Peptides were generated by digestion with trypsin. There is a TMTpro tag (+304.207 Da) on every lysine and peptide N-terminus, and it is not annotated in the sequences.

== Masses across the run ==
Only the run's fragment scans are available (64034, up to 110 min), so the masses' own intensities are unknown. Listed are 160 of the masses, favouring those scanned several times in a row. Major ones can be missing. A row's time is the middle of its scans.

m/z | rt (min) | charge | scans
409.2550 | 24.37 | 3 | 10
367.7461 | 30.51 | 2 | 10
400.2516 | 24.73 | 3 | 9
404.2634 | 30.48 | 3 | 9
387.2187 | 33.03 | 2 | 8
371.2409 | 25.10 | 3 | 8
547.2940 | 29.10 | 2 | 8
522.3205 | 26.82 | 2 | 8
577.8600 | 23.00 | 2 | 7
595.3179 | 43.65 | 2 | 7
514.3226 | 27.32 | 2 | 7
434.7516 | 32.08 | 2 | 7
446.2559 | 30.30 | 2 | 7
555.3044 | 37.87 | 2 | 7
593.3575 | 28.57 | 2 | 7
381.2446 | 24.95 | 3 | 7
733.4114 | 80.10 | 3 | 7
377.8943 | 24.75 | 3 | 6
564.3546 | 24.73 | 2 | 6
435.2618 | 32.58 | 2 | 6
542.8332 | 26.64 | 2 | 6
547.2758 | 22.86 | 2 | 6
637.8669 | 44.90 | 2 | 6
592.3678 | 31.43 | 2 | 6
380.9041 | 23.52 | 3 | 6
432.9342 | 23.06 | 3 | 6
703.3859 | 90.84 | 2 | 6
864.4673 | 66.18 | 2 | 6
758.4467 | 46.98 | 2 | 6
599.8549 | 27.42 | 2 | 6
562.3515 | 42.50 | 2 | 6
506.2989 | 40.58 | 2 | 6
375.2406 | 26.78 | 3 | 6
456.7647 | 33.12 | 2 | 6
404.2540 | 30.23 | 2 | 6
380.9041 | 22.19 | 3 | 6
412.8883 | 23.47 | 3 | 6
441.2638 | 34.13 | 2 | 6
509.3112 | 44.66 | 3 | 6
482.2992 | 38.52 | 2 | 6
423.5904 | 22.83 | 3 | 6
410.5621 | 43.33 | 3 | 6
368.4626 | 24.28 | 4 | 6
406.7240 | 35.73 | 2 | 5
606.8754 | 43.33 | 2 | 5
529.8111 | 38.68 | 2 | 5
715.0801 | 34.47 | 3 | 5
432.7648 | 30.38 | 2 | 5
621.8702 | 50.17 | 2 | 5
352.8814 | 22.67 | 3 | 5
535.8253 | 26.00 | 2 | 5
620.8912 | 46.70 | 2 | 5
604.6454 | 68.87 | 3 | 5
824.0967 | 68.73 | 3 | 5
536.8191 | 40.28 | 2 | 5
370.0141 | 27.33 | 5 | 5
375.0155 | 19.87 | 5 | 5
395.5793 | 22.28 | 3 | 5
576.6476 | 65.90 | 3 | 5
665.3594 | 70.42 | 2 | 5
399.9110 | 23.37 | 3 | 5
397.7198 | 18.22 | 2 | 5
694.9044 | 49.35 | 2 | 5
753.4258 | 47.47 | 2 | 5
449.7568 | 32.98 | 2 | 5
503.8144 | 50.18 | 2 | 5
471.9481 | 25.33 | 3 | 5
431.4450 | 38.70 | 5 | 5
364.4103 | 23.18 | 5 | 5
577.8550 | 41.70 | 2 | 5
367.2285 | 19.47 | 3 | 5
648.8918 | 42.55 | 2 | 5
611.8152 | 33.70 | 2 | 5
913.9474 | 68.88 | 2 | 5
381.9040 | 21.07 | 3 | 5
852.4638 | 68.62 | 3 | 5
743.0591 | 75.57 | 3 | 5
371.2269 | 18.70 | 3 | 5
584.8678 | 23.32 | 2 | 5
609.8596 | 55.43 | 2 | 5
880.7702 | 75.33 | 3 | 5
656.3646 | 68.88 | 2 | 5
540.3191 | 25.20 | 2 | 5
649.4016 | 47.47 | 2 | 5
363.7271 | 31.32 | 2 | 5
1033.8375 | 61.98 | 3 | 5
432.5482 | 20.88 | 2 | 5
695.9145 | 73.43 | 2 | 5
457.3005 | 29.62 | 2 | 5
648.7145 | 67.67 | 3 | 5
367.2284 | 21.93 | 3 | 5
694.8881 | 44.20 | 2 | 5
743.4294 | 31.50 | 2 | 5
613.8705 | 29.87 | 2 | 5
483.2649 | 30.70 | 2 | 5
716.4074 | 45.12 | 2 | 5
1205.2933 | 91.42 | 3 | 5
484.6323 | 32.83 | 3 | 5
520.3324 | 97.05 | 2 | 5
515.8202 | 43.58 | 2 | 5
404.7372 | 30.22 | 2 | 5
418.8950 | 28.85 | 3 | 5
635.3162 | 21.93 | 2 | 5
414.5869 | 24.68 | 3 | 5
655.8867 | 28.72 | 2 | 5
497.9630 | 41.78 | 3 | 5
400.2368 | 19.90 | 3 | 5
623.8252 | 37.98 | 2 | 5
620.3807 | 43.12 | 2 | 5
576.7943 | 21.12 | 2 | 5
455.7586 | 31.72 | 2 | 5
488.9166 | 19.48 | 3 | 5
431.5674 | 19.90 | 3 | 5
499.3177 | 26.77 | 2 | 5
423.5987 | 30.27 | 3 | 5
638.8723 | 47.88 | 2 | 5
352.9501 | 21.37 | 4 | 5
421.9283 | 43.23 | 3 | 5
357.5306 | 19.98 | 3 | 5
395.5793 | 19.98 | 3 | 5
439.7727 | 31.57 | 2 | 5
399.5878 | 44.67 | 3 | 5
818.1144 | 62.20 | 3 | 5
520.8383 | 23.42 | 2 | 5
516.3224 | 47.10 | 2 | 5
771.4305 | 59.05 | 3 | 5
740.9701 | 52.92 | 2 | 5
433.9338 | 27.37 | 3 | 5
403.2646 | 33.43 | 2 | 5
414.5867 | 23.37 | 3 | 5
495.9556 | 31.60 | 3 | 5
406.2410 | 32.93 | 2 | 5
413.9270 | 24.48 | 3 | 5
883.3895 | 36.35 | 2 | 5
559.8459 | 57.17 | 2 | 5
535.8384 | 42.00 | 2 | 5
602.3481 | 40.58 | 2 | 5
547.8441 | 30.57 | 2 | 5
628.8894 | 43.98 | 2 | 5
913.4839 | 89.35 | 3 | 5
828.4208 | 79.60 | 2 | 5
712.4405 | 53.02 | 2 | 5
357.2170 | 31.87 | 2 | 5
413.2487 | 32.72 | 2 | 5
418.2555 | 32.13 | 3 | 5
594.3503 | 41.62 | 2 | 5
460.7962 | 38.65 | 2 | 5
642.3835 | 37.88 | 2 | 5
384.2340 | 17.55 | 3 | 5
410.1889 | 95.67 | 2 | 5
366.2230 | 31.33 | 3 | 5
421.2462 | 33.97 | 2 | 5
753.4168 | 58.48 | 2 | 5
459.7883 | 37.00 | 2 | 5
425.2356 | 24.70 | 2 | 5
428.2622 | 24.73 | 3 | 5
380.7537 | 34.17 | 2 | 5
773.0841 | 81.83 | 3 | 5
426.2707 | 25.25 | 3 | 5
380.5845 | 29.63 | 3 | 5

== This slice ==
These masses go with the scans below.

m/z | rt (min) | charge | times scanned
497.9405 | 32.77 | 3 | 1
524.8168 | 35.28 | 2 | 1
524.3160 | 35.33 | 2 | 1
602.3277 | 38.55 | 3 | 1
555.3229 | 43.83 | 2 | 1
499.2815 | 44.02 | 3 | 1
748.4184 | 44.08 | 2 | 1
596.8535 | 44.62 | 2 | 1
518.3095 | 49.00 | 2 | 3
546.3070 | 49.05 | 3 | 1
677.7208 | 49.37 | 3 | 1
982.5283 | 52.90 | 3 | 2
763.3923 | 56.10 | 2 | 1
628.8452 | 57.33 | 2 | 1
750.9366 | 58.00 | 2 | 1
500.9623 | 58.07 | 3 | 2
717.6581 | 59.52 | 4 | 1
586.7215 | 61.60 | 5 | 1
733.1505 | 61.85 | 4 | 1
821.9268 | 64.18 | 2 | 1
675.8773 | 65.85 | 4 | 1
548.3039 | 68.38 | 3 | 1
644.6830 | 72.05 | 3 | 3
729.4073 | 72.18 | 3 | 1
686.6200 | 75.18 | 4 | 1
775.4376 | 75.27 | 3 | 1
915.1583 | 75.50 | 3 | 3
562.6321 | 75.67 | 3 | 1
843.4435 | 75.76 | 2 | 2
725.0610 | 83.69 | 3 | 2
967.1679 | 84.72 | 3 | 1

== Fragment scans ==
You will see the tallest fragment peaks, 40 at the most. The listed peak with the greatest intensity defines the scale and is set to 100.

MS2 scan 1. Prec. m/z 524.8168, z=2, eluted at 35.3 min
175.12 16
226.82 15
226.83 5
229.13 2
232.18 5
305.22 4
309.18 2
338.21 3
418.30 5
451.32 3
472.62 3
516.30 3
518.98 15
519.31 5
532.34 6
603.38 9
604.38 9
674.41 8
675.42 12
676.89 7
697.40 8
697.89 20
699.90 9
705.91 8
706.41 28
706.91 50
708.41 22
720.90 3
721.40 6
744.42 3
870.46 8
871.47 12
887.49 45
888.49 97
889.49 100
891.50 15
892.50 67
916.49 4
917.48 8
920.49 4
Peptide candidates:
- LNAAQAR isolated at M+1, 0.60
- none of these, 0.40
Fragment assignments: y1 = 175.12 | y2-NH3 = 229.13 | tag ion = 305.22 | b1 = 418.30 | b2 = 532.34 | b3 = 603.38 | b3 13C = 604.38 | b4 = 674.41 | b4 13C = 675.42

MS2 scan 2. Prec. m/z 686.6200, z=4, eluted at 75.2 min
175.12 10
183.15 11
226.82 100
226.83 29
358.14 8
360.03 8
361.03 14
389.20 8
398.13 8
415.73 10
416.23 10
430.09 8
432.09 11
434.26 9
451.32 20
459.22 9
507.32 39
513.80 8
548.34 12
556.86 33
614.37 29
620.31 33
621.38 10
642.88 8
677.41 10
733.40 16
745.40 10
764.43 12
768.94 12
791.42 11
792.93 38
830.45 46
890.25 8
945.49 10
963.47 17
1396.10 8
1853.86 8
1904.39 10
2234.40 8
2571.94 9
Peptide candidates:
- EFKVDGQDGITDPIGMSGIR, 0.99
Fragment assignments: y1 = 175.12 | internal GQDG = 358.14 | y8++ = 415.73 | y8++ 13C = 416.23 | b1 = 434.26 | b3++ = 507.32 | b4-NH3++ = 548.34 | b4++ = 556.86 | b5++ = 614.37 | y6 = 620.31 | b6++ = 642.88 | y7 = 733.40 | b8++ = 764.43 | b9++ = 792.93 | y8 = 830.45 | y9 = 945.49

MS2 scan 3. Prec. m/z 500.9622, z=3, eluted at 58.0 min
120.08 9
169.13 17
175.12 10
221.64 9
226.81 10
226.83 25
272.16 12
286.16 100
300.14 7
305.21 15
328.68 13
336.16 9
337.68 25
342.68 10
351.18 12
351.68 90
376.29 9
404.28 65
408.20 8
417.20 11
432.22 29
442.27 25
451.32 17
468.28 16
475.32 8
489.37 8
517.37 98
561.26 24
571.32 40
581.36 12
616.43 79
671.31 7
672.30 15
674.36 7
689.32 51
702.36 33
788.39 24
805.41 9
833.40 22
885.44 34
Peptide candidates:
- VIVPVQEGAER, 0.99
Fragment assignments: y1 = 175.12 | tag ion = 305.21 | y6-H2O++ = 336.16 | a1 = 376.29 | b1 = 404.28 | y4 = 432.22 | a2 = 489.37 | b2 = 517.37 | y5 = 561.26 | b3 = 616.43 | y6-H2O = 671.31 | y6-NH3 = 672.30 | y6 = 689.32 | y7 = 788.39 | y8 = 885.44

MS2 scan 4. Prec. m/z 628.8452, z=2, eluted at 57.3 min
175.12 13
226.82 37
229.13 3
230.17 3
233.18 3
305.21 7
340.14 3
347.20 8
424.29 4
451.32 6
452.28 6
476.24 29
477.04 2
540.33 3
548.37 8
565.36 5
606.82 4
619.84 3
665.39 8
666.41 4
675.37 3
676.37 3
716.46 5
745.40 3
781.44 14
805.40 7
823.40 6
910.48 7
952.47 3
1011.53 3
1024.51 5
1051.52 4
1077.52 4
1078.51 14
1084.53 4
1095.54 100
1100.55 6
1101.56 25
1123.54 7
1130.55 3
Peptide candidates:
- FLTDETAR, 0.99
Fragment assignments: y1 = 175.12 | y2-NH3 = 229.13 | tag ion = 305.21 | y3 = 347.20 | a1 = 424.29 | b1 = 452.28 | y4 = 476.24 | b2 = 565.36 | b3 = 666.41 | b4 = 781.44 | y7 = 805.40 | b5 = 910.48 | b6 = 1011.53

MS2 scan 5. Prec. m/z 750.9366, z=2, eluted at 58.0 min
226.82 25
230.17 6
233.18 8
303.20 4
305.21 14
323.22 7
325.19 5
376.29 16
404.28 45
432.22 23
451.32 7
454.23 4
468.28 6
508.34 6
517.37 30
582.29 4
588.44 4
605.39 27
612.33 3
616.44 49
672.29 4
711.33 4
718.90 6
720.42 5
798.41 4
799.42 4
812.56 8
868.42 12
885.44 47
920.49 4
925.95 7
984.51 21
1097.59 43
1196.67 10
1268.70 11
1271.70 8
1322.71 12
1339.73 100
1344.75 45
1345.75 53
Same neutral mass as scan 3, at another charge and at about the same time. The peaks in common include that scan's b1, b2, b3, y4 and y8.
Peptide candidates:
- VIVPVQEGAER, 0.99
Fragment assignments: tag ion = 305.21 | internal PVQ = 325.19 | a1 = 376.29 | b1 = 404.28 | y4 = 432.22 | internal PVQE = 454.23 | b2 = 517.37 | internal PVQEGA = 582.29 | a3 = 588.44 | b3 = 616.44 | y6-NH3 = 672.29 | b5 = 812.56 | y8-NH3 = 868.42 | y8 = 885.44 | y9 = 984.51 | y10 = 1097.59

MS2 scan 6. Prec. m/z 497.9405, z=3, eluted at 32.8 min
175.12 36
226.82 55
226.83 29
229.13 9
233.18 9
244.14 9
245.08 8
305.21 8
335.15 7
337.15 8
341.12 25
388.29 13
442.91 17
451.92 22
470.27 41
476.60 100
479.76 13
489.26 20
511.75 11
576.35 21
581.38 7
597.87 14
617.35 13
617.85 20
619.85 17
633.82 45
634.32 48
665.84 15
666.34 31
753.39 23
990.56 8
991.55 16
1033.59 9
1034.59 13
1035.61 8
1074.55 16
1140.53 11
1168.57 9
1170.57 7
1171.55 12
Peptide candidates: not identified

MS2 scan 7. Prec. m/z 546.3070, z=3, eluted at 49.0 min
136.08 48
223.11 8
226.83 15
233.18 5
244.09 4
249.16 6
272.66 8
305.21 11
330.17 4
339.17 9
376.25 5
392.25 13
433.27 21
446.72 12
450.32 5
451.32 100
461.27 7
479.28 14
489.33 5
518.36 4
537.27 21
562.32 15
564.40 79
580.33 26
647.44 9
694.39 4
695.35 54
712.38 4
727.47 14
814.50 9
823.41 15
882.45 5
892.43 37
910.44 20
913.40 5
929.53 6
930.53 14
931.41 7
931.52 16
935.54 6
Peptide candidates:
- SSTDQSYLK, 0.99
Fragment assignments: imm(Y) = 136.08 | internal DQ = 244.09 | tag ion = 305.21 | b1 = 392.25 | y1 = 451.32 | b2-H2O = 461.27 | b2 = 479.28 | b3-H2O = 562.32 | y2 = 564.40 | b3 = 580.33 | b4 = 695.35 | y3 = 727.47 | y4 = 814.50 | b5 = 823.41 | a6 = 882.45 | b6-H2O = 892.43 | b6 = 910.44

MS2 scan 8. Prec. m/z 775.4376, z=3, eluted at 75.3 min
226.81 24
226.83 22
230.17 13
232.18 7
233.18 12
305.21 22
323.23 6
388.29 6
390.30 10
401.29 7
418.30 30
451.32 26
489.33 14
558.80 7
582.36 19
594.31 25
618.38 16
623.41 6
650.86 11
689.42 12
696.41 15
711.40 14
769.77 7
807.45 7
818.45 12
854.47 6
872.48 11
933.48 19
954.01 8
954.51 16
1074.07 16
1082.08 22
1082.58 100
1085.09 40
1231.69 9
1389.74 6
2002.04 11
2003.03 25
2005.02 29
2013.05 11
Peptide candidates:
- LAEAEDTFKEMK, 0.99
Fragment assignments: tag ion = 305.21 | a1 = 390.30 | b1 = 418.30 | y1 = 451.32 | b2 = 489.33 | y2 = 582.36 | b3 = 618.38 | b4 = 689.42 | y6++ = 696.41 | y3 = 711.40 | parent-NH3+++ = 769.77 | b9++ = 807.45 | b5 = 818.45 | b6 = 933.48 | y11++ = 954.01 | y11++ 13C = 954.51

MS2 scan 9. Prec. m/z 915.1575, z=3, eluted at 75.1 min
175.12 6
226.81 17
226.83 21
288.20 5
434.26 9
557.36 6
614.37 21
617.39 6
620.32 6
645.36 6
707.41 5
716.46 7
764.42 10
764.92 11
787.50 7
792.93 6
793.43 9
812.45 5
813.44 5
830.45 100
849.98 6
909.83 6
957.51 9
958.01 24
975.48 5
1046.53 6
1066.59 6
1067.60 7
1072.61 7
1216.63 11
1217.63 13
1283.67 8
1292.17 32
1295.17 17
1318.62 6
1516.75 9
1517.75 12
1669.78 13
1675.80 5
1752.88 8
The same neutral mass as scan 2, in a different charge state and at about the same time. The peaks in common include that scan's b1, b5++, b8++, b9++, y1, y6 and y8.
Peptide candidates:
- EFKVDGQDGITDPIGMSGIR, 0.90
Fragment assignments: y1 = 175.12 | y2 = 288.20 | b1 = 434.26 | b5++ = 614.37 | y6 = 620.32 | b8++ = 764.42 | b8++ 13C = 764.92 | b9++ = 792.93 | b9++ 13C = 793.43 | y8-H2O = 812.45 | y8 = 830.45 | b12++ = 957.51 | y10 = 1046.53 | y12 = 1216.63 | y12 13C = 1217.63 | y15 = 1516.75 | y15 13C = 1517.75

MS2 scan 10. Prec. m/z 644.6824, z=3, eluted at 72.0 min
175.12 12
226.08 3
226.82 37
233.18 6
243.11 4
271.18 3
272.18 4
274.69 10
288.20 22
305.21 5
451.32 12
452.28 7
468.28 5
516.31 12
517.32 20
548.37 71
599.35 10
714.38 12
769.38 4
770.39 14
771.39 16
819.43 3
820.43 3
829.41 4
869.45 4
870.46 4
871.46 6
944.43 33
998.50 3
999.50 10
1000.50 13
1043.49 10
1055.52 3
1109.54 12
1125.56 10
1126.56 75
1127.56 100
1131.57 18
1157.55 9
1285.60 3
Peptide candidates:
- FFDN[+0.9840]DVNQVPK, 0.99
Fragment assignments: y2++ = 274.69 | tag ion = 305.21 | y1 = 451.32 | b1 = 452.28 | y2 = 548.37 | b2 = 599.35 | b3 = 714.38 | b4 = 829.41 | b5 = 944.43 | b6 = 1043.49 | b7 = 1157.55 | b8 = 1285.60

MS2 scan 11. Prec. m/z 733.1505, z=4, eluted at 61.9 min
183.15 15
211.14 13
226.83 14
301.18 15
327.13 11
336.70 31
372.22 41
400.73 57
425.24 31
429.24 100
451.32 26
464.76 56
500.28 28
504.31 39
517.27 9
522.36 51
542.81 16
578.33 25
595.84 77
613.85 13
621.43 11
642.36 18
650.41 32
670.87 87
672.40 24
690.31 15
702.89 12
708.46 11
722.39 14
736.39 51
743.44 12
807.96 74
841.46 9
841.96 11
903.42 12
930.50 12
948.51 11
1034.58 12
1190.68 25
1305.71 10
Peptide candidates:
- RGAAPAAGGAAAGGMPLVDPNDSVAK, 0.90
Fragment assignments: internal DPN = 327.13 | internal PLVD = 425.24 | y1 = 451.32 | y2 = 522.36 | b10++ = 542.81 | b11++ = 578.33 | b12++ = 613.85 | y3 = 621.43 | b13++ = 642.36 | b14++ = 670.87 | y4 = 708.46 | b15++ = 736.39 | b17++ = 841.46 | b17++ 13C = 841.96 | b19++ = 948.51 | y7 = 1034.58

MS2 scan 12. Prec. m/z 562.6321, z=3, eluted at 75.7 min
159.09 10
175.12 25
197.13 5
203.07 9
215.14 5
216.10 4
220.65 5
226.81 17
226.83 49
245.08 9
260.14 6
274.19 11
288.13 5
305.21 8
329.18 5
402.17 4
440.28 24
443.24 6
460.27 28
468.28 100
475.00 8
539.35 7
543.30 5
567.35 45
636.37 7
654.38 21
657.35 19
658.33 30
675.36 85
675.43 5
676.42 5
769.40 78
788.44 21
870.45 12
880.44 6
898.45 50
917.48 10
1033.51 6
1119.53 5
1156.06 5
Peptide candidates:
- YVSDELNTWVR, 0.99
Fragment assignments: imm(W) = 159.09 | y1 = 175.12 | internal SD = 203.07 | internal NT = 216.10 | internal DE = 245.08 | internal TW-CO = 260.14 | y2 = 274.19 | internal TW = 288.13 | tag ion = 305.21 | y5-H2O++ = 329.18 | internal NTW = 402.17 | a1 = 440.28 | y3-NH3 = 443.24 | y3 = 460.27 | b1 = 468.28 | a2 = 539.35 | y4-H2O = 543.30 | b2 = 567.35 | b3-H2O = 636.37 | b3 = 654.38 | y5-H2O = 657.35 | y5-NH3 = 658.33 | y5 = 675.36 | b4 = 769.40 | y6 = 788.44 | a5 = 870.45 | b5-H2O = 880.44 | b5 = 898.45 | y7 = 917.48

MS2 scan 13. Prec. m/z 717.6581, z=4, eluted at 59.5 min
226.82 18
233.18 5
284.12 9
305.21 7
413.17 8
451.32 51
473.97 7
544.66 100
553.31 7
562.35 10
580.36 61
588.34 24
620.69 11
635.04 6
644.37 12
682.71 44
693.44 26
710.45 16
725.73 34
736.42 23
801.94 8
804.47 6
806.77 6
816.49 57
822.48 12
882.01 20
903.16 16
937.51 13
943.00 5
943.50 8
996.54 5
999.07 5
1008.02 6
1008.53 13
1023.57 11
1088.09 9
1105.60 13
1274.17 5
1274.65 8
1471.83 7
Peptide candidates:
- RLVAEKNPDMPADELEK, 0.99
Fragment assignments: internal PAD = 284.12 | tag ion = 305.21 | internal PADE = 413.17 | y1 = 451.32 | b7+++ = 473.97 | b9+++ = 544.66 | y7++ = 553.31 | y2-H2O = 562.35 | y2 = 580.36 | b10+++ = 588.34 | b11+++ = 620.69 | b12+++ = 644.37 | b13+++ = 682.71 | y3 = 693.44 | b7++ = 710.45 | b14+++ = 725.73 | y4-H2O = 804.47 | b9++ = 816.49 | y4 = 822.48 | b10++ = 882.01 | y5 = 937.51 | b13++ = 1023.57 | b14++ = 1088.09 | y7 = 1105.60

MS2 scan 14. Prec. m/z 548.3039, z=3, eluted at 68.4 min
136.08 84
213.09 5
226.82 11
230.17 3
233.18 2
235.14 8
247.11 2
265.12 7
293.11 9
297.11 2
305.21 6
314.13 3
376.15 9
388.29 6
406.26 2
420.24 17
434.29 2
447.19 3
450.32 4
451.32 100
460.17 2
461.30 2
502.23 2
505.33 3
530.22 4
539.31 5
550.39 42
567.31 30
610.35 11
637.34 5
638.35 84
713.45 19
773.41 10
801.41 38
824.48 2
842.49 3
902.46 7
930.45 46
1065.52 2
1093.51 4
Peptide candidates:
- DFAYEYVK, 0.99
Fragment assignments: imm(Y) = 136.08 | internal YE-CO = 265.12 | internal YE = 293.11 | tag ion = 305.21 | b1 = 420.24 | y1-NH3 = 434.29 | y1 = 451.32 | a2 = 539.31 | y2 = 550.39 | b2 = 567.31 | a3 = 610.35 | b3 = 638.35 | y3 = 713.45 | a4 = 773.41 | b4 = 801.41 | y4-H2O = 824.48 | y4 = 842.49 | a5 = 902.46 | b5 = 930.45 | a6 = 1065.52 | b6 = 1093.51

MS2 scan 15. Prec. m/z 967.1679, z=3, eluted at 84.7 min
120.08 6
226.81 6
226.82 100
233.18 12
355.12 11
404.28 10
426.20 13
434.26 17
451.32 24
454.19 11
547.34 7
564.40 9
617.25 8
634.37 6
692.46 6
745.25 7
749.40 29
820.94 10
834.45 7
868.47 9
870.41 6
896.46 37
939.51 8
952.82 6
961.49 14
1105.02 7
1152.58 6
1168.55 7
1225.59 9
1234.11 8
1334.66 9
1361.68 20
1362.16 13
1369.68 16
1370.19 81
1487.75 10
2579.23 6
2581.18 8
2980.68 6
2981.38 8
Peptide candidates: no peptide assigned

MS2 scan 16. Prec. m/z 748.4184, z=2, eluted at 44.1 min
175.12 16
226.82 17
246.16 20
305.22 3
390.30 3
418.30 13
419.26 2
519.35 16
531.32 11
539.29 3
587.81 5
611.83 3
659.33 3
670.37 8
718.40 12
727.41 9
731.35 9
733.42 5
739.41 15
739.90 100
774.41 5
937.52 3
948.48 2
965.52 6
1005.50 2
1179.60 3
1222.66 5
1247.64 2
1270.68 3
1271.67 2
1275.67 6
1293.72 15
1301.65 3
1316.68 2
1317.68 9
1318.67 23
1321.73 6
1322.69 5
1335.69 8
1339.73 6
Peptide candidates:
- NFRNEGISVR, 0.95
Fragment assignments: y1 = 175.12 | tag ion = 305.22 | b1 = 419.26 | y5 = 531.32 | y9++ = 539.29 | b8++ = 611.83 | parent-H2O++ = 739.41 | parent-NH3++ = 739.90 | y7 = 774.41 | a5 = 937.52 | b5-NH3 = 948.48 | b5 = 965.52 | b6-NH3 = 1005.50 | b8 = 1222.66 | a9 = 1293.72 | b9 = 1321.73

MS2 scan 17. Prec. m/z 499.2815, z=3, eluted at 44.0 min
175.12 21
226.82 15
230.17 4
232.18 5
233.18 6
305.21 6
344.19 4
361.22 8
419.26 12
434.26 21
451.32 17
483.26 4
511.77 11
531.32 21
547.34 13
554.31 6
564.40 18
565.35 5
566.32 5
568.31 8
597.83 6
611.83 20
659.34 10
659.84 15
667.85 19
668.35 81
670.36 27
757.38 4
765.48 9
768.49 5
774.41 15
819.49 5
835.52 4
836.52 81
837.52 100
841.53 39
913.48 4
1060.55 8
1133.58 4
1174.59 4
The same neutral mass as scan 16, in a different charge state and at about the same time. Recurring here: scan 16's b1, b8++, y1, y5 and y7.
Peptide candidates:
- NFRNEGISVR, 0.99
Fragment assignments: y1 = 175.12 | tag ion = 305.21 | y3-NH3 = 344.19 | y3 = 361.22 | b1 = 419.26 | b5++ = 483.26 | b6++ = 511.77 | y5 = 531.32 | b2 = 566.32 | b7++ = 568.31 | b8++ = 611.83 | y7-NH3 = 757.38 | y7 = 774.41 | y8-NH3 = 913.48 | y9-NH3 = 1060.55

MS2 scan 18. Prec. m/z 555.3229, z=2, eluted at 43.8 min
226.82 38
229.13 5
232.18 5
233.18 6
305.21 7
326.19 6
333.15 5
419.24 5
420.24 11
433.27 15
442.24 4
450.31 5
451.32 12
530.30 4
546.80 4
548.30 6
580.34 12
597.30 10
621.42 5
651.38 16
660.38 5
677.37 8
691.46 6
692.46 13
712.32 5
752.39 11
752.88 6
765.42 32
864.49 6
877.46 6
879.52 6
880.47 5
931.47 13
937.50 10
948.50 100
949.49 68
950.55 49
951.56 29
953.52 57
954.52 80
Peptide candidates:
- QFANVAR, 0.99
Fragment assignments: y2-NH3 = 229.13 | tag ion = 305.21 | b1 = 433.27 | y4-NH3 = 442.24 | y5 = 530.30 | parent-NH3++ = 546.80 | b2 = 580.34 | b3 = 651.38 | y6 = 677.37 | b4 = 765.42 | b5 = 864.49

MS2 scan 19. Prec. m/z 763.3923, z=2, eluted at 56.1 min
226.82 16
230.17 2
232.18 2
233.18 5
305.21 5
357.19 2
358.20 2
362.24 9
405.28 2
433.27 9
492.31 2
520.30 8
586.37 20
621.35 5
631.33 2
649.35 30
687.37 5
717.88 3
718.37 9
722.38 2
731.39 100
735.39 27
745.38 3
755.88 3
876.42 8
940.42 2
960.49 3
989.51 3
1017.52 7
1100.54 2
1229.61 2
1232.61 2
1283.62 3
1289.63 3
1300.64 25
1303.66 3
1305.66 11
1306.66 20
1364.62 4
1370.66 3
Peptide candidates:
- GM[+15.9949]GGAMDLVAGAR, 0.90
Fragment assignments: tag ion = 305.21 | y4-NH3 = 357.19 | b1 = 362.24 | y6 = 586.37 | parent-CH4SO++ = 731.39 | b7-CH4SO = 876.42 | b7 = 940.42 | y10 = 960.49 | b8-CH4SO = 989.51 | y11 = 1017.52

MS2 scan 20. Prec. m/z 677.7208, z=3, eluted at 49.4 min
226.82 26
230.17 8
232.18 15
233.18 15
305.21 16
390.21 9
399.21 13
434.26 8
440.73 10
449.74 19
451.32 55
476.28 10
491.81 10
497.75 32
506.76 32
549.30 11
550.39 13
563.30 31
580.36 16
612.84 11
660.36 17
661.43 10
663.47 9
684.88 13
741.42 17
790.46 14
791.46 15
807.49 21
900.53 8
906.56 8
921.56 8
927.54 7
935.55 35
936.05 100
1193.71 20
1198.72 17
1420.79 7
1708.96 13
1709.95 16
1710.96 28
Peptide candidates:
- GNPSHTNLVQVEK, 0.99
Fragment assignments: tag ion = 305.21 | b5-H2O++ = 390.21 | b5++ = 399.21 | b6-H2O++ = 440.73 | b6++ = 449.74 | y1 = 451.32 | b2 = 476.28 | b7-H2O++ = 497.75 | b7++ = 506.76 | b8++ = 563.30 | y2 = 580.36 | b9++ = 612.84 | b4 = 660.36 | y4-NH3 = 790.46 | y4 = 807.49 | y5 = 906.56

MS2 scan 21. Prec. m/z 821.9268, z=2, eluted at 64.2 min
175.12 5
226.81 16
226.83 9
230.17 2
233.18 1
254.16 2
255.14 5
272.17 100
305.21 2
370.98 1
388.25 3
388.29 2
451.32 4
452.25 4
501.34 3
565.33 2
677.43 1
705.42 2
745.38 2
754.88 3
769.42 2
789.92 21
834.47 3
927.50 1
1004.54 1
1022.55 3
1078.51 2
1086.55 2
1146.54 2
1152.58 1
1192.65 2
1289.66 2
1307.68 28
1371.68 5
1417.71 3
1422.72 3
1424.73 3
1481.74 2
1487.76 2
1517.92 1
Peptide candidates:
- M[+15.9949]LGFESTIGDPR, 0.99
Fragment assignments: y1 = 175.12 | y2-H2O = 254.16 | y2-NH3 = 255.14 | y2 = 272.17 | tag ion = 305.21 | b1 = 452.25 | b2-CH4SO = 501.34 | b2 = 565.33 | b4-CH4SO = 705.42 | y7 = 745.38 | b4 = 769.42 | parent-CH4SO++ = 789.92 | b5-CH4SO = 834.47 | b7-CH4SO = 1022.55 | y10 = 1078.51 | b7 = 1086.55 | b9-CH4SO = 1192.65 | b10-CH4SO = 1307.68 | b10 = 1371.68

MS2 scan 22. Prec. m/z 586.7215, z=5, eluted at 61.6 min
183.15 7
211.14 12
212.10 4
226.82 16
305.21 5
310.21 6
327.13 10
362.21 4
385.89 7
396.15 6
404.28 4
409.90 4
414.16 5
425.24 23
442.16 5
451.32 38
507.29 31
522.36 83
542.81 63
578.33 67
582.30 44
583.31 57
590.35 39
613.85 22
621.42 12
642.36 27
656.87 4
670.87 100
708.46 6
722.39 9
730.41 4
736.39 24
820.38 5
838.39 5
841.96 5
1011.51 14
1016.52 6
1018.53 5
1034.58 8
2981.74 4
The same neutral mass as scan 11, at another charge and at about the same time. The peaks in common include scan 11's b13++, b14++, b15++, y1, y2, y3, y4 and y7.
Peptide candidates:
- RGAAPAAGGAAAGGMPLVDPNDSVAK, 0.90
Fragment assignments: internal PL-CO = 183.15 | internal PL = 211.14 | internal PN = 212.10 | tag ion = 305.21 | internal PLV = 310.21 | internal DPN = 327.13 | internal PNDS = 414.16 | internal PLVD = 425.24 | internal DPND = 442.16 | y1 = 451.32 | b9++ = 507.29 | y2 = 522.36 | b10++ = 542.81 | b11++ = 578.33 | b12++ = 613.85 | y3 = 621.42 | b13++ = 642.36 | b14++ = 670.87 | y4 = 708.46 | b15++ = 736.39 | y7 = 1034.58

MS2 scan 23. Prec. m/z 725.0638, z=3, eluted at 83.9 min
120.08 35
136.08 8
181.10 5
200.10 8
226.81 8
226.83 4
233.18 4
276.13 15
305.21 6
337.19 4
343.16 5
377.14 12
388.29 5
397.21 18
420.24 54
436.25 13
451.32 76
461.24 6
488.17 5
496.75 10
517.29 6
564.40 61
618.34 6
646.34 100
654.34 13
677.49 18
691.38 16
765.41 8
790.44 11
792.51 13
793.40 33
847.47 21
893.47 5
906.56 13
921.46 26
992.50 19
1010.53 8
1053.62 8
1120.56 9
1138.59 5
Peptide candidates:
- DPEFQAQFNDLLK, 0.99
Fragment assignments: imm(F) = 120.08 | internal QA = 200.10 | internal FQ = 276.13 | tag ion = 305.21 | internal NDL = 343.16 | internal FND = 377.14 | b1 = 420.24 | y1 = 451.32 | b2 = 517.29 | y2 = 564.40 | a3 = 618.34 | b3 = 646.34 | y3 = 677.49 | a4 = 765.41 | y4 = 792.51 | b4 = 793.40 | a5 = 893.47 | y5 = 906.56 | b5 = 921.46 | b6 = 992.50 | y6 = 1053.62 | b7 = 1120.56

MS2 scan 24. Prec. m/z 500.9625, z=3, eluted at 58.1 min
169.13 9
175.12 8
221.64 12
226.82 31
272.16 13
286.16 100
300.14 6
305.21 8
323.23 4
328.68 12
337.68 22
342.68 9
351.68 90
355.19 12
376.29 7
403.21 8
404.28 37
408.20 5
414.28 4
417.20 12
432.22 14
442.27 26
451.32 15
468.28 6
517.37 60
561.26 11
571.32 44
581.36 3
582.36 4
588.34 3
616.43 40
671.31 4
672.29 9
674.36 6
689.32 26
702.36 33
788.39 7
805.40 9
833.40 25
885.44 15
Same precursor as scan 3 and at about the same time. Shared peaks include that scan's b2, b3, y1, y4, y5, y6, y7 and y8.
Peptide candidates:
- VIVPVQEGAER, 0.99
Fragment assignments: y1 = 175.12 | tag ion = 305.21 | a1 = 376.29 | b1 = 404.28 | y4 = 432.22 | b2 = 517.37 | y5 = 561.26 | b3 = 616.43 | y6-H2O = 671.31 | y6-NH3 = 672.29 | y6 = 689.32 | y7 = 788.39 | y8 = 885.44

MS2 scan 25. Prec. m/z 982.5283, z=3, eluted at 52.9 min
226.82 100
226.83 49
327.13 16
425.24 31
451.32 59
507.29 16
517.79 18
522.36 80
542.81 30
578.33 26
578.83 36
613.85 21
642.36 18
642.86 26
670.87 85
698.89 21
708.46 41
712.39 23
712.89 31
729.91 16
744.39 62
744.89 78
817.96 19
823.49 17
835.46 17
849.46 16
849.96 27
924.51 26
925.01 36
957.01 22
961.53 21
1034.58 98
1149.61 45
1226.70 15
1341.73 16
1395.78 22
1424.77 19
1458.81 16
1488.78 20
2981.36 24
Relative to scan 11, the neutral mass is about 15.99 Da heavier. Recurring here: that scan's b11++, b12++, b13++, b14++, y1, y2, y4 and y7. Shifted by that mass, divided by the ion's charge: that scan's b15++ to 744.39, b17++ to 849.46.
Peptide candidates:
- RGAAPAAGGAAAGGM[+15.9949]PLVDPNDSVAK, 0.99
Fragment assignments: internal DPN = 327.13 | internal PLVD = 425.24 | y1 = 451.32 | b9++ = 507.29 | y7++ = 517.79 | y2 = 522.36 | b10++ = 542.81 | b11++ = 578.33 | b11++ 13C = 578.83 | b12++ = 613.85 | b13++ = 642.36 | b13++ 13C = 642.86 | b14++ = 670.87 | y4 = 708.46 | y11++ = 729.91 | b15++ = 744.39 | b15++ 13C = 744.89 | y5 = 823.49 | b17++ = 849.46 | b17++ 13C = 849.96 | y7 = 1034.58 | y8 = 1149.61 | b12 = 1226.70 | y11 = 1458.81

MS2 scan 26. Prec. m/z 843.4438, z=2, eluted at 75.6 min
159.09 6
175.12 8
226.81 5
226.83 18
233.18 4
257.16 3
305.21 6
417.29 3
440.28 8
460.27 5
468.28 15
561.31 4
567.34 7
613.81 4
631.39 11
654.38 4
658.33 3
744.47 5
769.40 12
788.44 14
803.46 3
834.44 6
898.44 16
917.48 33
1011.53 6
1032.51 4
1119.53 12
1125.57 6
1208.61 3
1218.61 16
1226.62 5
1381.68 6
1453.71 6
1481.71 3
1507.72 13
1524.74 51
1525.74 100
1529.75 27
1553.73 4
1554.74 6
Same neutral mass as scan 12, in a different charge state and at about the same time. Shared peaks include scan 12's b2, b3, b4, b5, y1, y3, y6 and y7.
Peptide candidates:
- YVSDELNTWVR, 0.99
Fragment assignments: imm(W) = 159.09 | y1 = 175.12 | y2-NH3 = 257.16 | tag ion = 305.21 | a1 = 440.28 | y3 = 460.27 | b1 = 468.28 | y4 = 561.31 | b2 = 567.34 | b3 = 654.38 | y5-NH3 = 658.33 | b4 = 769.40 | y6 = 788.44 | parent-H2O++ = 834.44 | b5 = 898.44 | y7 = 917.48 | b6 = 1011.53 | y8 = 1032.51 | y9 = 1119.53 | b7 = 1125.57 | b8-H2O = 1208.61 | y10 = 1218.61 | b8 = 1226.62

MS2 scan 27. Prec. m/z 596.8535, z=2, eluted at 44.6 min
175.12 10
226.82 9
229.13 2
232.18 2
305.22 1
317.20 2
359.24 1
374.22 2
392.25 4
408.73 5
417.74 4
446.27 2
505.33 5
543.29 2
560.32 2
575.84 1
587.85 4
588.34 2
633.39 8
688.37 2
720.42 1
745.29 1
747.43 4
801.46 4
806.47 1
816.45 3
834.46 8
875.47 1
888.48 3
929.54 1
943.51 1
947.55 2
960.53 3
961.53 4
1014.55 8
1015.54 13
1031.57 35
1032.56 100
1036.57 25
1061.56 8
Peptide candidates:
- SLQNSLAR, 0.99
Fragment assignments: y1 = 175.12 | y2-NH3 = 229.13 | tag ion = 305.22 | y3 = 359.24 | b1 = 392.25 | y4 = 446.27 | b2 = 505.33 | y5-NH3 = 543.29 | y5 = 560.32 | parent-H2O++ = 587.85 | parent-NH3++ = 588.34 | b3 = 633.39 | y6 = 688.37 | b4 = 747.43 | y7 = 801.46 | a5 = 806.47 | b5-H2O = 816.45 | b5 = 834.46 | b6-H2O = 929.54 | b6 = 947.55

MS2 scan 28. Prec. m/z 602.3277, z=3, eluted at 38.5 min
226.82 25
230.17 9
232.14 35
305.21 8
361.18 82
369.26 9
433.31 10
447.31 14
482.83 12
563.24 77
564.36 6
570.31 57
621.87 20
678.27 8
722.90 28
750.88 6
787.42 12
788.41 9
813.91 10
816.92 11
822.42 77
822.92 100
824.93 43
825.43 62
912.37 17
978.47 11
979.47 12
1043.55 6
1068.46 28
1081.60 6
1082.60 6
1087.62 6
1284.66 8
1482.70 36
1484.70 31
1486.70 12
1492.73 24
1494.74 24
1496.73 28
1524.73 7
Peptide candidates:
- KGVAYDSDEGR, 0.99
Fragment assignments: y2 = 232.14 | tag ion = 305.21 | y3 = 361.18 | b1++ = 369.26 | b3++ = 447.31 | b4++ = 482.83 | y5 = 563.24 | b5++ = 564.36 | b6++ = 621.87 | y6 = 678.27 | b8++ = 722.90 | b9++ = 787.42 | y8 = 912.37 | y10 = 1068.46

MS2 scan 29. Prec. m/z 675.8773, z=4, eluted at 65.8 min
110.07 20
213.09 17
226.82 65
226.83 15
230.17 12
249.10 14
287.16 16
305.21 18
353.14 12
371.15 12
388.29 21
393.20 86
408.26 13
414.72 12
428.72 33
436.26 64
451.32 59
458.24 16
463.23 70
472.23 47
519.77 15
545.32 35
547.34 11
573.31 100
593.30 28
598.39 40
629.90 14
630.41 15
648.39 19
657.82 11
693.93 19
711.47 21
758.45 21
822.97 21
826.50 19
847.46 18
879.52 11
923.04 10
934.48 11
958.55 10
Peptide candidates:
- MHPDASLEEQKDLFK, 0.99
Fragment assignments: imm(H) = 110.07 | internal PD = 213.09 | b2++ = 287.16 | tag ion = 305.21 | internal PDAS = 371.15 | b4++ = 393.20 | a1 = 408.26 | b5++ = 428.72 | b1 = 436.26 | y1 = 451.32 | b6-H2O++ = 463.23 | b6++ = 472.23 | b7-H2O++ = 519.77 | a2 = 545.32 | b2 = 573.31 | b8++ = 593.30 | y2 = 598.39 | y5++ = 629.90 | y5++ 13C = 630.41 | b9++ = 657.82 | y6++ = 693.93 | y3 = 711.47 | y7++ = 758.45 | y8++ = 822.97 | y4 = 826.50 | y9++ = 879.52 | y10++ = 923.04 | y11++ = 958.55

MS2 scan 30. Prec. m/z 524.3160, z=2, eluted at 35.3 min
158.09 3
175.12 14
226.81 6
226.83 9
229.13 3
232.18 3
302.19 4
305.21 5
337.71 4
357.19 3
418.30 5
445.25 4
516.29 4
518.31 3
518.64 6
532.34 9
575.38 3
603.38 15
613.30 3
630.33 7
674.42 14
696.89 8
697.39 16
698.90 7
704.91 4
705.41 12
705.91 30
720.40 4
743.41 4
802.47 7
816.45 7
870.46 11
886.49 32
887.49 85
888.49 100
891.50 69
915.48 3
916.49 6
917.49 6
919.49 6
Peptide candidates:
- LNAAQAR, 0.99
Fragment assignments: y1-NH3 = 158.09 | y1 = 175.12 | y2-NH3 = 229.13 | tag ion = 305.21 | y3-NH3 = 357.19 | b1 = 418.30 | y4 = 445.25 | y5 = 516.29 | b2 = 532.34 | a3 = 575.38 | b3 = 603.38 | y6-NH3 = 613.30 | y6 = 630.33 | b4 = 674.42 | b5 = 802.47

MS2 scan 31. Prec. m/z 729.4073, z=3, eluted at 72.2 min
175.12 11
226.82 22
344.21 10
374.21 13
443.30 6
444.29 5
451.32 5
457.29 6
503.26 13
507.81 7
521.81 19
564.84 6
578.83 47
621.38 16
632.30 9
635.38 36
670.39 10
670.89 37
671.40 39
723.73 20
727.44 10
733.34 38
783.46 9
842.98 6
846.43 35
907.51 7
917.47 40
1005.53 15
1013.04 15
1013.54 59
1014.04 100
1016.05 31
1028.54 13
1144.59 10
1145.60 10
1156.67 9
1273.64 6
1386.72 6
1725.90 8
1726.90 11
Peptide candidates:
- RPELLENLALTEEQAR, 0.99
Fragment assignments: y1 = 175.12 | b3++ = 344.21 | y3 = 374.21 | b5++ = 457.29 | y4 = 503.26 | b6++ = 521.81 | b7++ = 578.83 | y5 = 632.30 | b8++ = 635.38 | b3-NH3 = 670.39 | b9++ = 670.89 | b9++ 13C = 671.40 | parent-NH3+++ = 723.73 | b10++ = 727.44 | y6 = 733.34 | b4-NH3 = 783.46 | y7 = 846.43 | y8 = 917.47 | y10 = 1144.59 | y10 13C = 1145.60 | b7 = 1156.67 | y11 = 1273.64 | y12 = 1386.72 | y15 = 1725.90 | y15 13C = 1726.90

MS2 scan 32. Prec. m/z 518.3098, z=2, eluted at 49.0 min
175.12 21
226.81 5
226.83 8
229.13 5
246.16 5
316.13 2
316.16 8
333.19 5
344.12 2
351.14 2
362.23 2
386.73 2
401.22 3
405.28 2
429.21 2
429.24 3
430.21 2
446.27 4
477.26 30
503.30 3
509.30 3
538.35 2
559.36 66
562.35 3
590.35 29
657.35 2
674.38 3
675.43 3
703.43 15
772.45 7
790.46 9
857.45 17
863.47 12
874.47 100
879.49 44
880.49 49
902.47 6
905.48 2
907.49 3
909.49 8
Peptide candidates:
- GDILSAR, 0.99
Fragment assignments: y1 = 175.12 | y2-NH3 = 229.13 | y2 = 246.16 | y3-NH3 = 316.16 | y3 = 333.19 | b1 = 362.23 | y4-NH3 = 429.24 | y4 = 446.27 | b2 = 477.26 | parent-H2O++ = 509.30 | y5 = 559.36 | a3 = 562.35 | b3 = 590.35 | y6-NH3 = 657.35 | y6 = 674.38 | a4 = 675.43 | b4 = 703.43 | b5-H2O = 772.45 | b5 = 790.46

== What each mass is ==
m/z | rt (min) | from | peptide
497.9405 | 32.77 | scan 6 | unassigned
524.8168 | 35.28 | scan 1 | LNAAQAR isolated at M+1 (uncertain)
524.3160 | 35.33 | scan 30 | LNAAQAR
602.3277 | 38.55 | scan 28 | KGVAYDSDEGR
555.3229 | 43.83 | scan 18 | QFANVAR
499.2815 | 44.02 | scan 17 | NFRNEGISVR
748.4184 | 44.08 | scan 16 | NFRNEGISVR
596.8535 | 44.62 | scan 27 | SLQNSLAR
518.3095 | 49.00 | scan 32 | GDILSAR
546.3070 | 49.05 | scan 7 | SSTDQSYLK
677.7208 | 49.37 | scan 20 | GNPSHTNLVQVEK
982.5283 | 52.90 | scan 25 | RGAAPAAGGAAAGGM[+15.9949]PLVDPNDSVAK
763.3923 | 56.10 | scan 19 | GM[+15.9949]GGAMDLVAGAR
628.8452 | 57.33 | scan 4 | FLTDETAR
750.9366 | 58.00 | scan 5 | VIVPVQEGAER
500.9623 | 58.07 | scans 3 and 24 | VIVPVQEGAER
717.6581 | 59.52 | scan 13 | RLVAEKNPDMPADELEK
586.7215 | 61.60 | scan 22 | RGAAPAAGGAAAGGMPLVDPNDSVAK
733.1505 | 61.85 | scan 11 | RGAAPAAGGAAAGGMPLVDPNDSVAK
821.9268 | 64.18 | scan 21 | M[+15.9949]LGFESTIGDPR
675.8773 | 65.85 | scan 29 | MHPDASLEEQKDLFK
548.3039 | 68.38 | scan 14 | DFAYEYVK
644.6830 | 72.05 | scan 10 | FFDN[+0.9840]DVNQVPK
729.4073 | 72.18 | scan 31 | RPELLENLALTEEQAR
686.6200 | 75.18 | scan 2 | EFKVDGQDGITDPIGMSGIR
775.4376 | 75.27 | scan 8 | LAEAEDTFKEMK
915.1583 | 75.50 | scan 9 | EFKVDGQDGITDPIGMSGIR
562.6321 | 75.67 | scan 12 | YVSDELNTWVR
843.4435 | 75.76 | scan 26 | YVSDELNTWVR
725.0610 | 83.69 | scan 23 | DPEFQAQFNDLLK
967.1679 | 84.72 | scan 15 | unassigned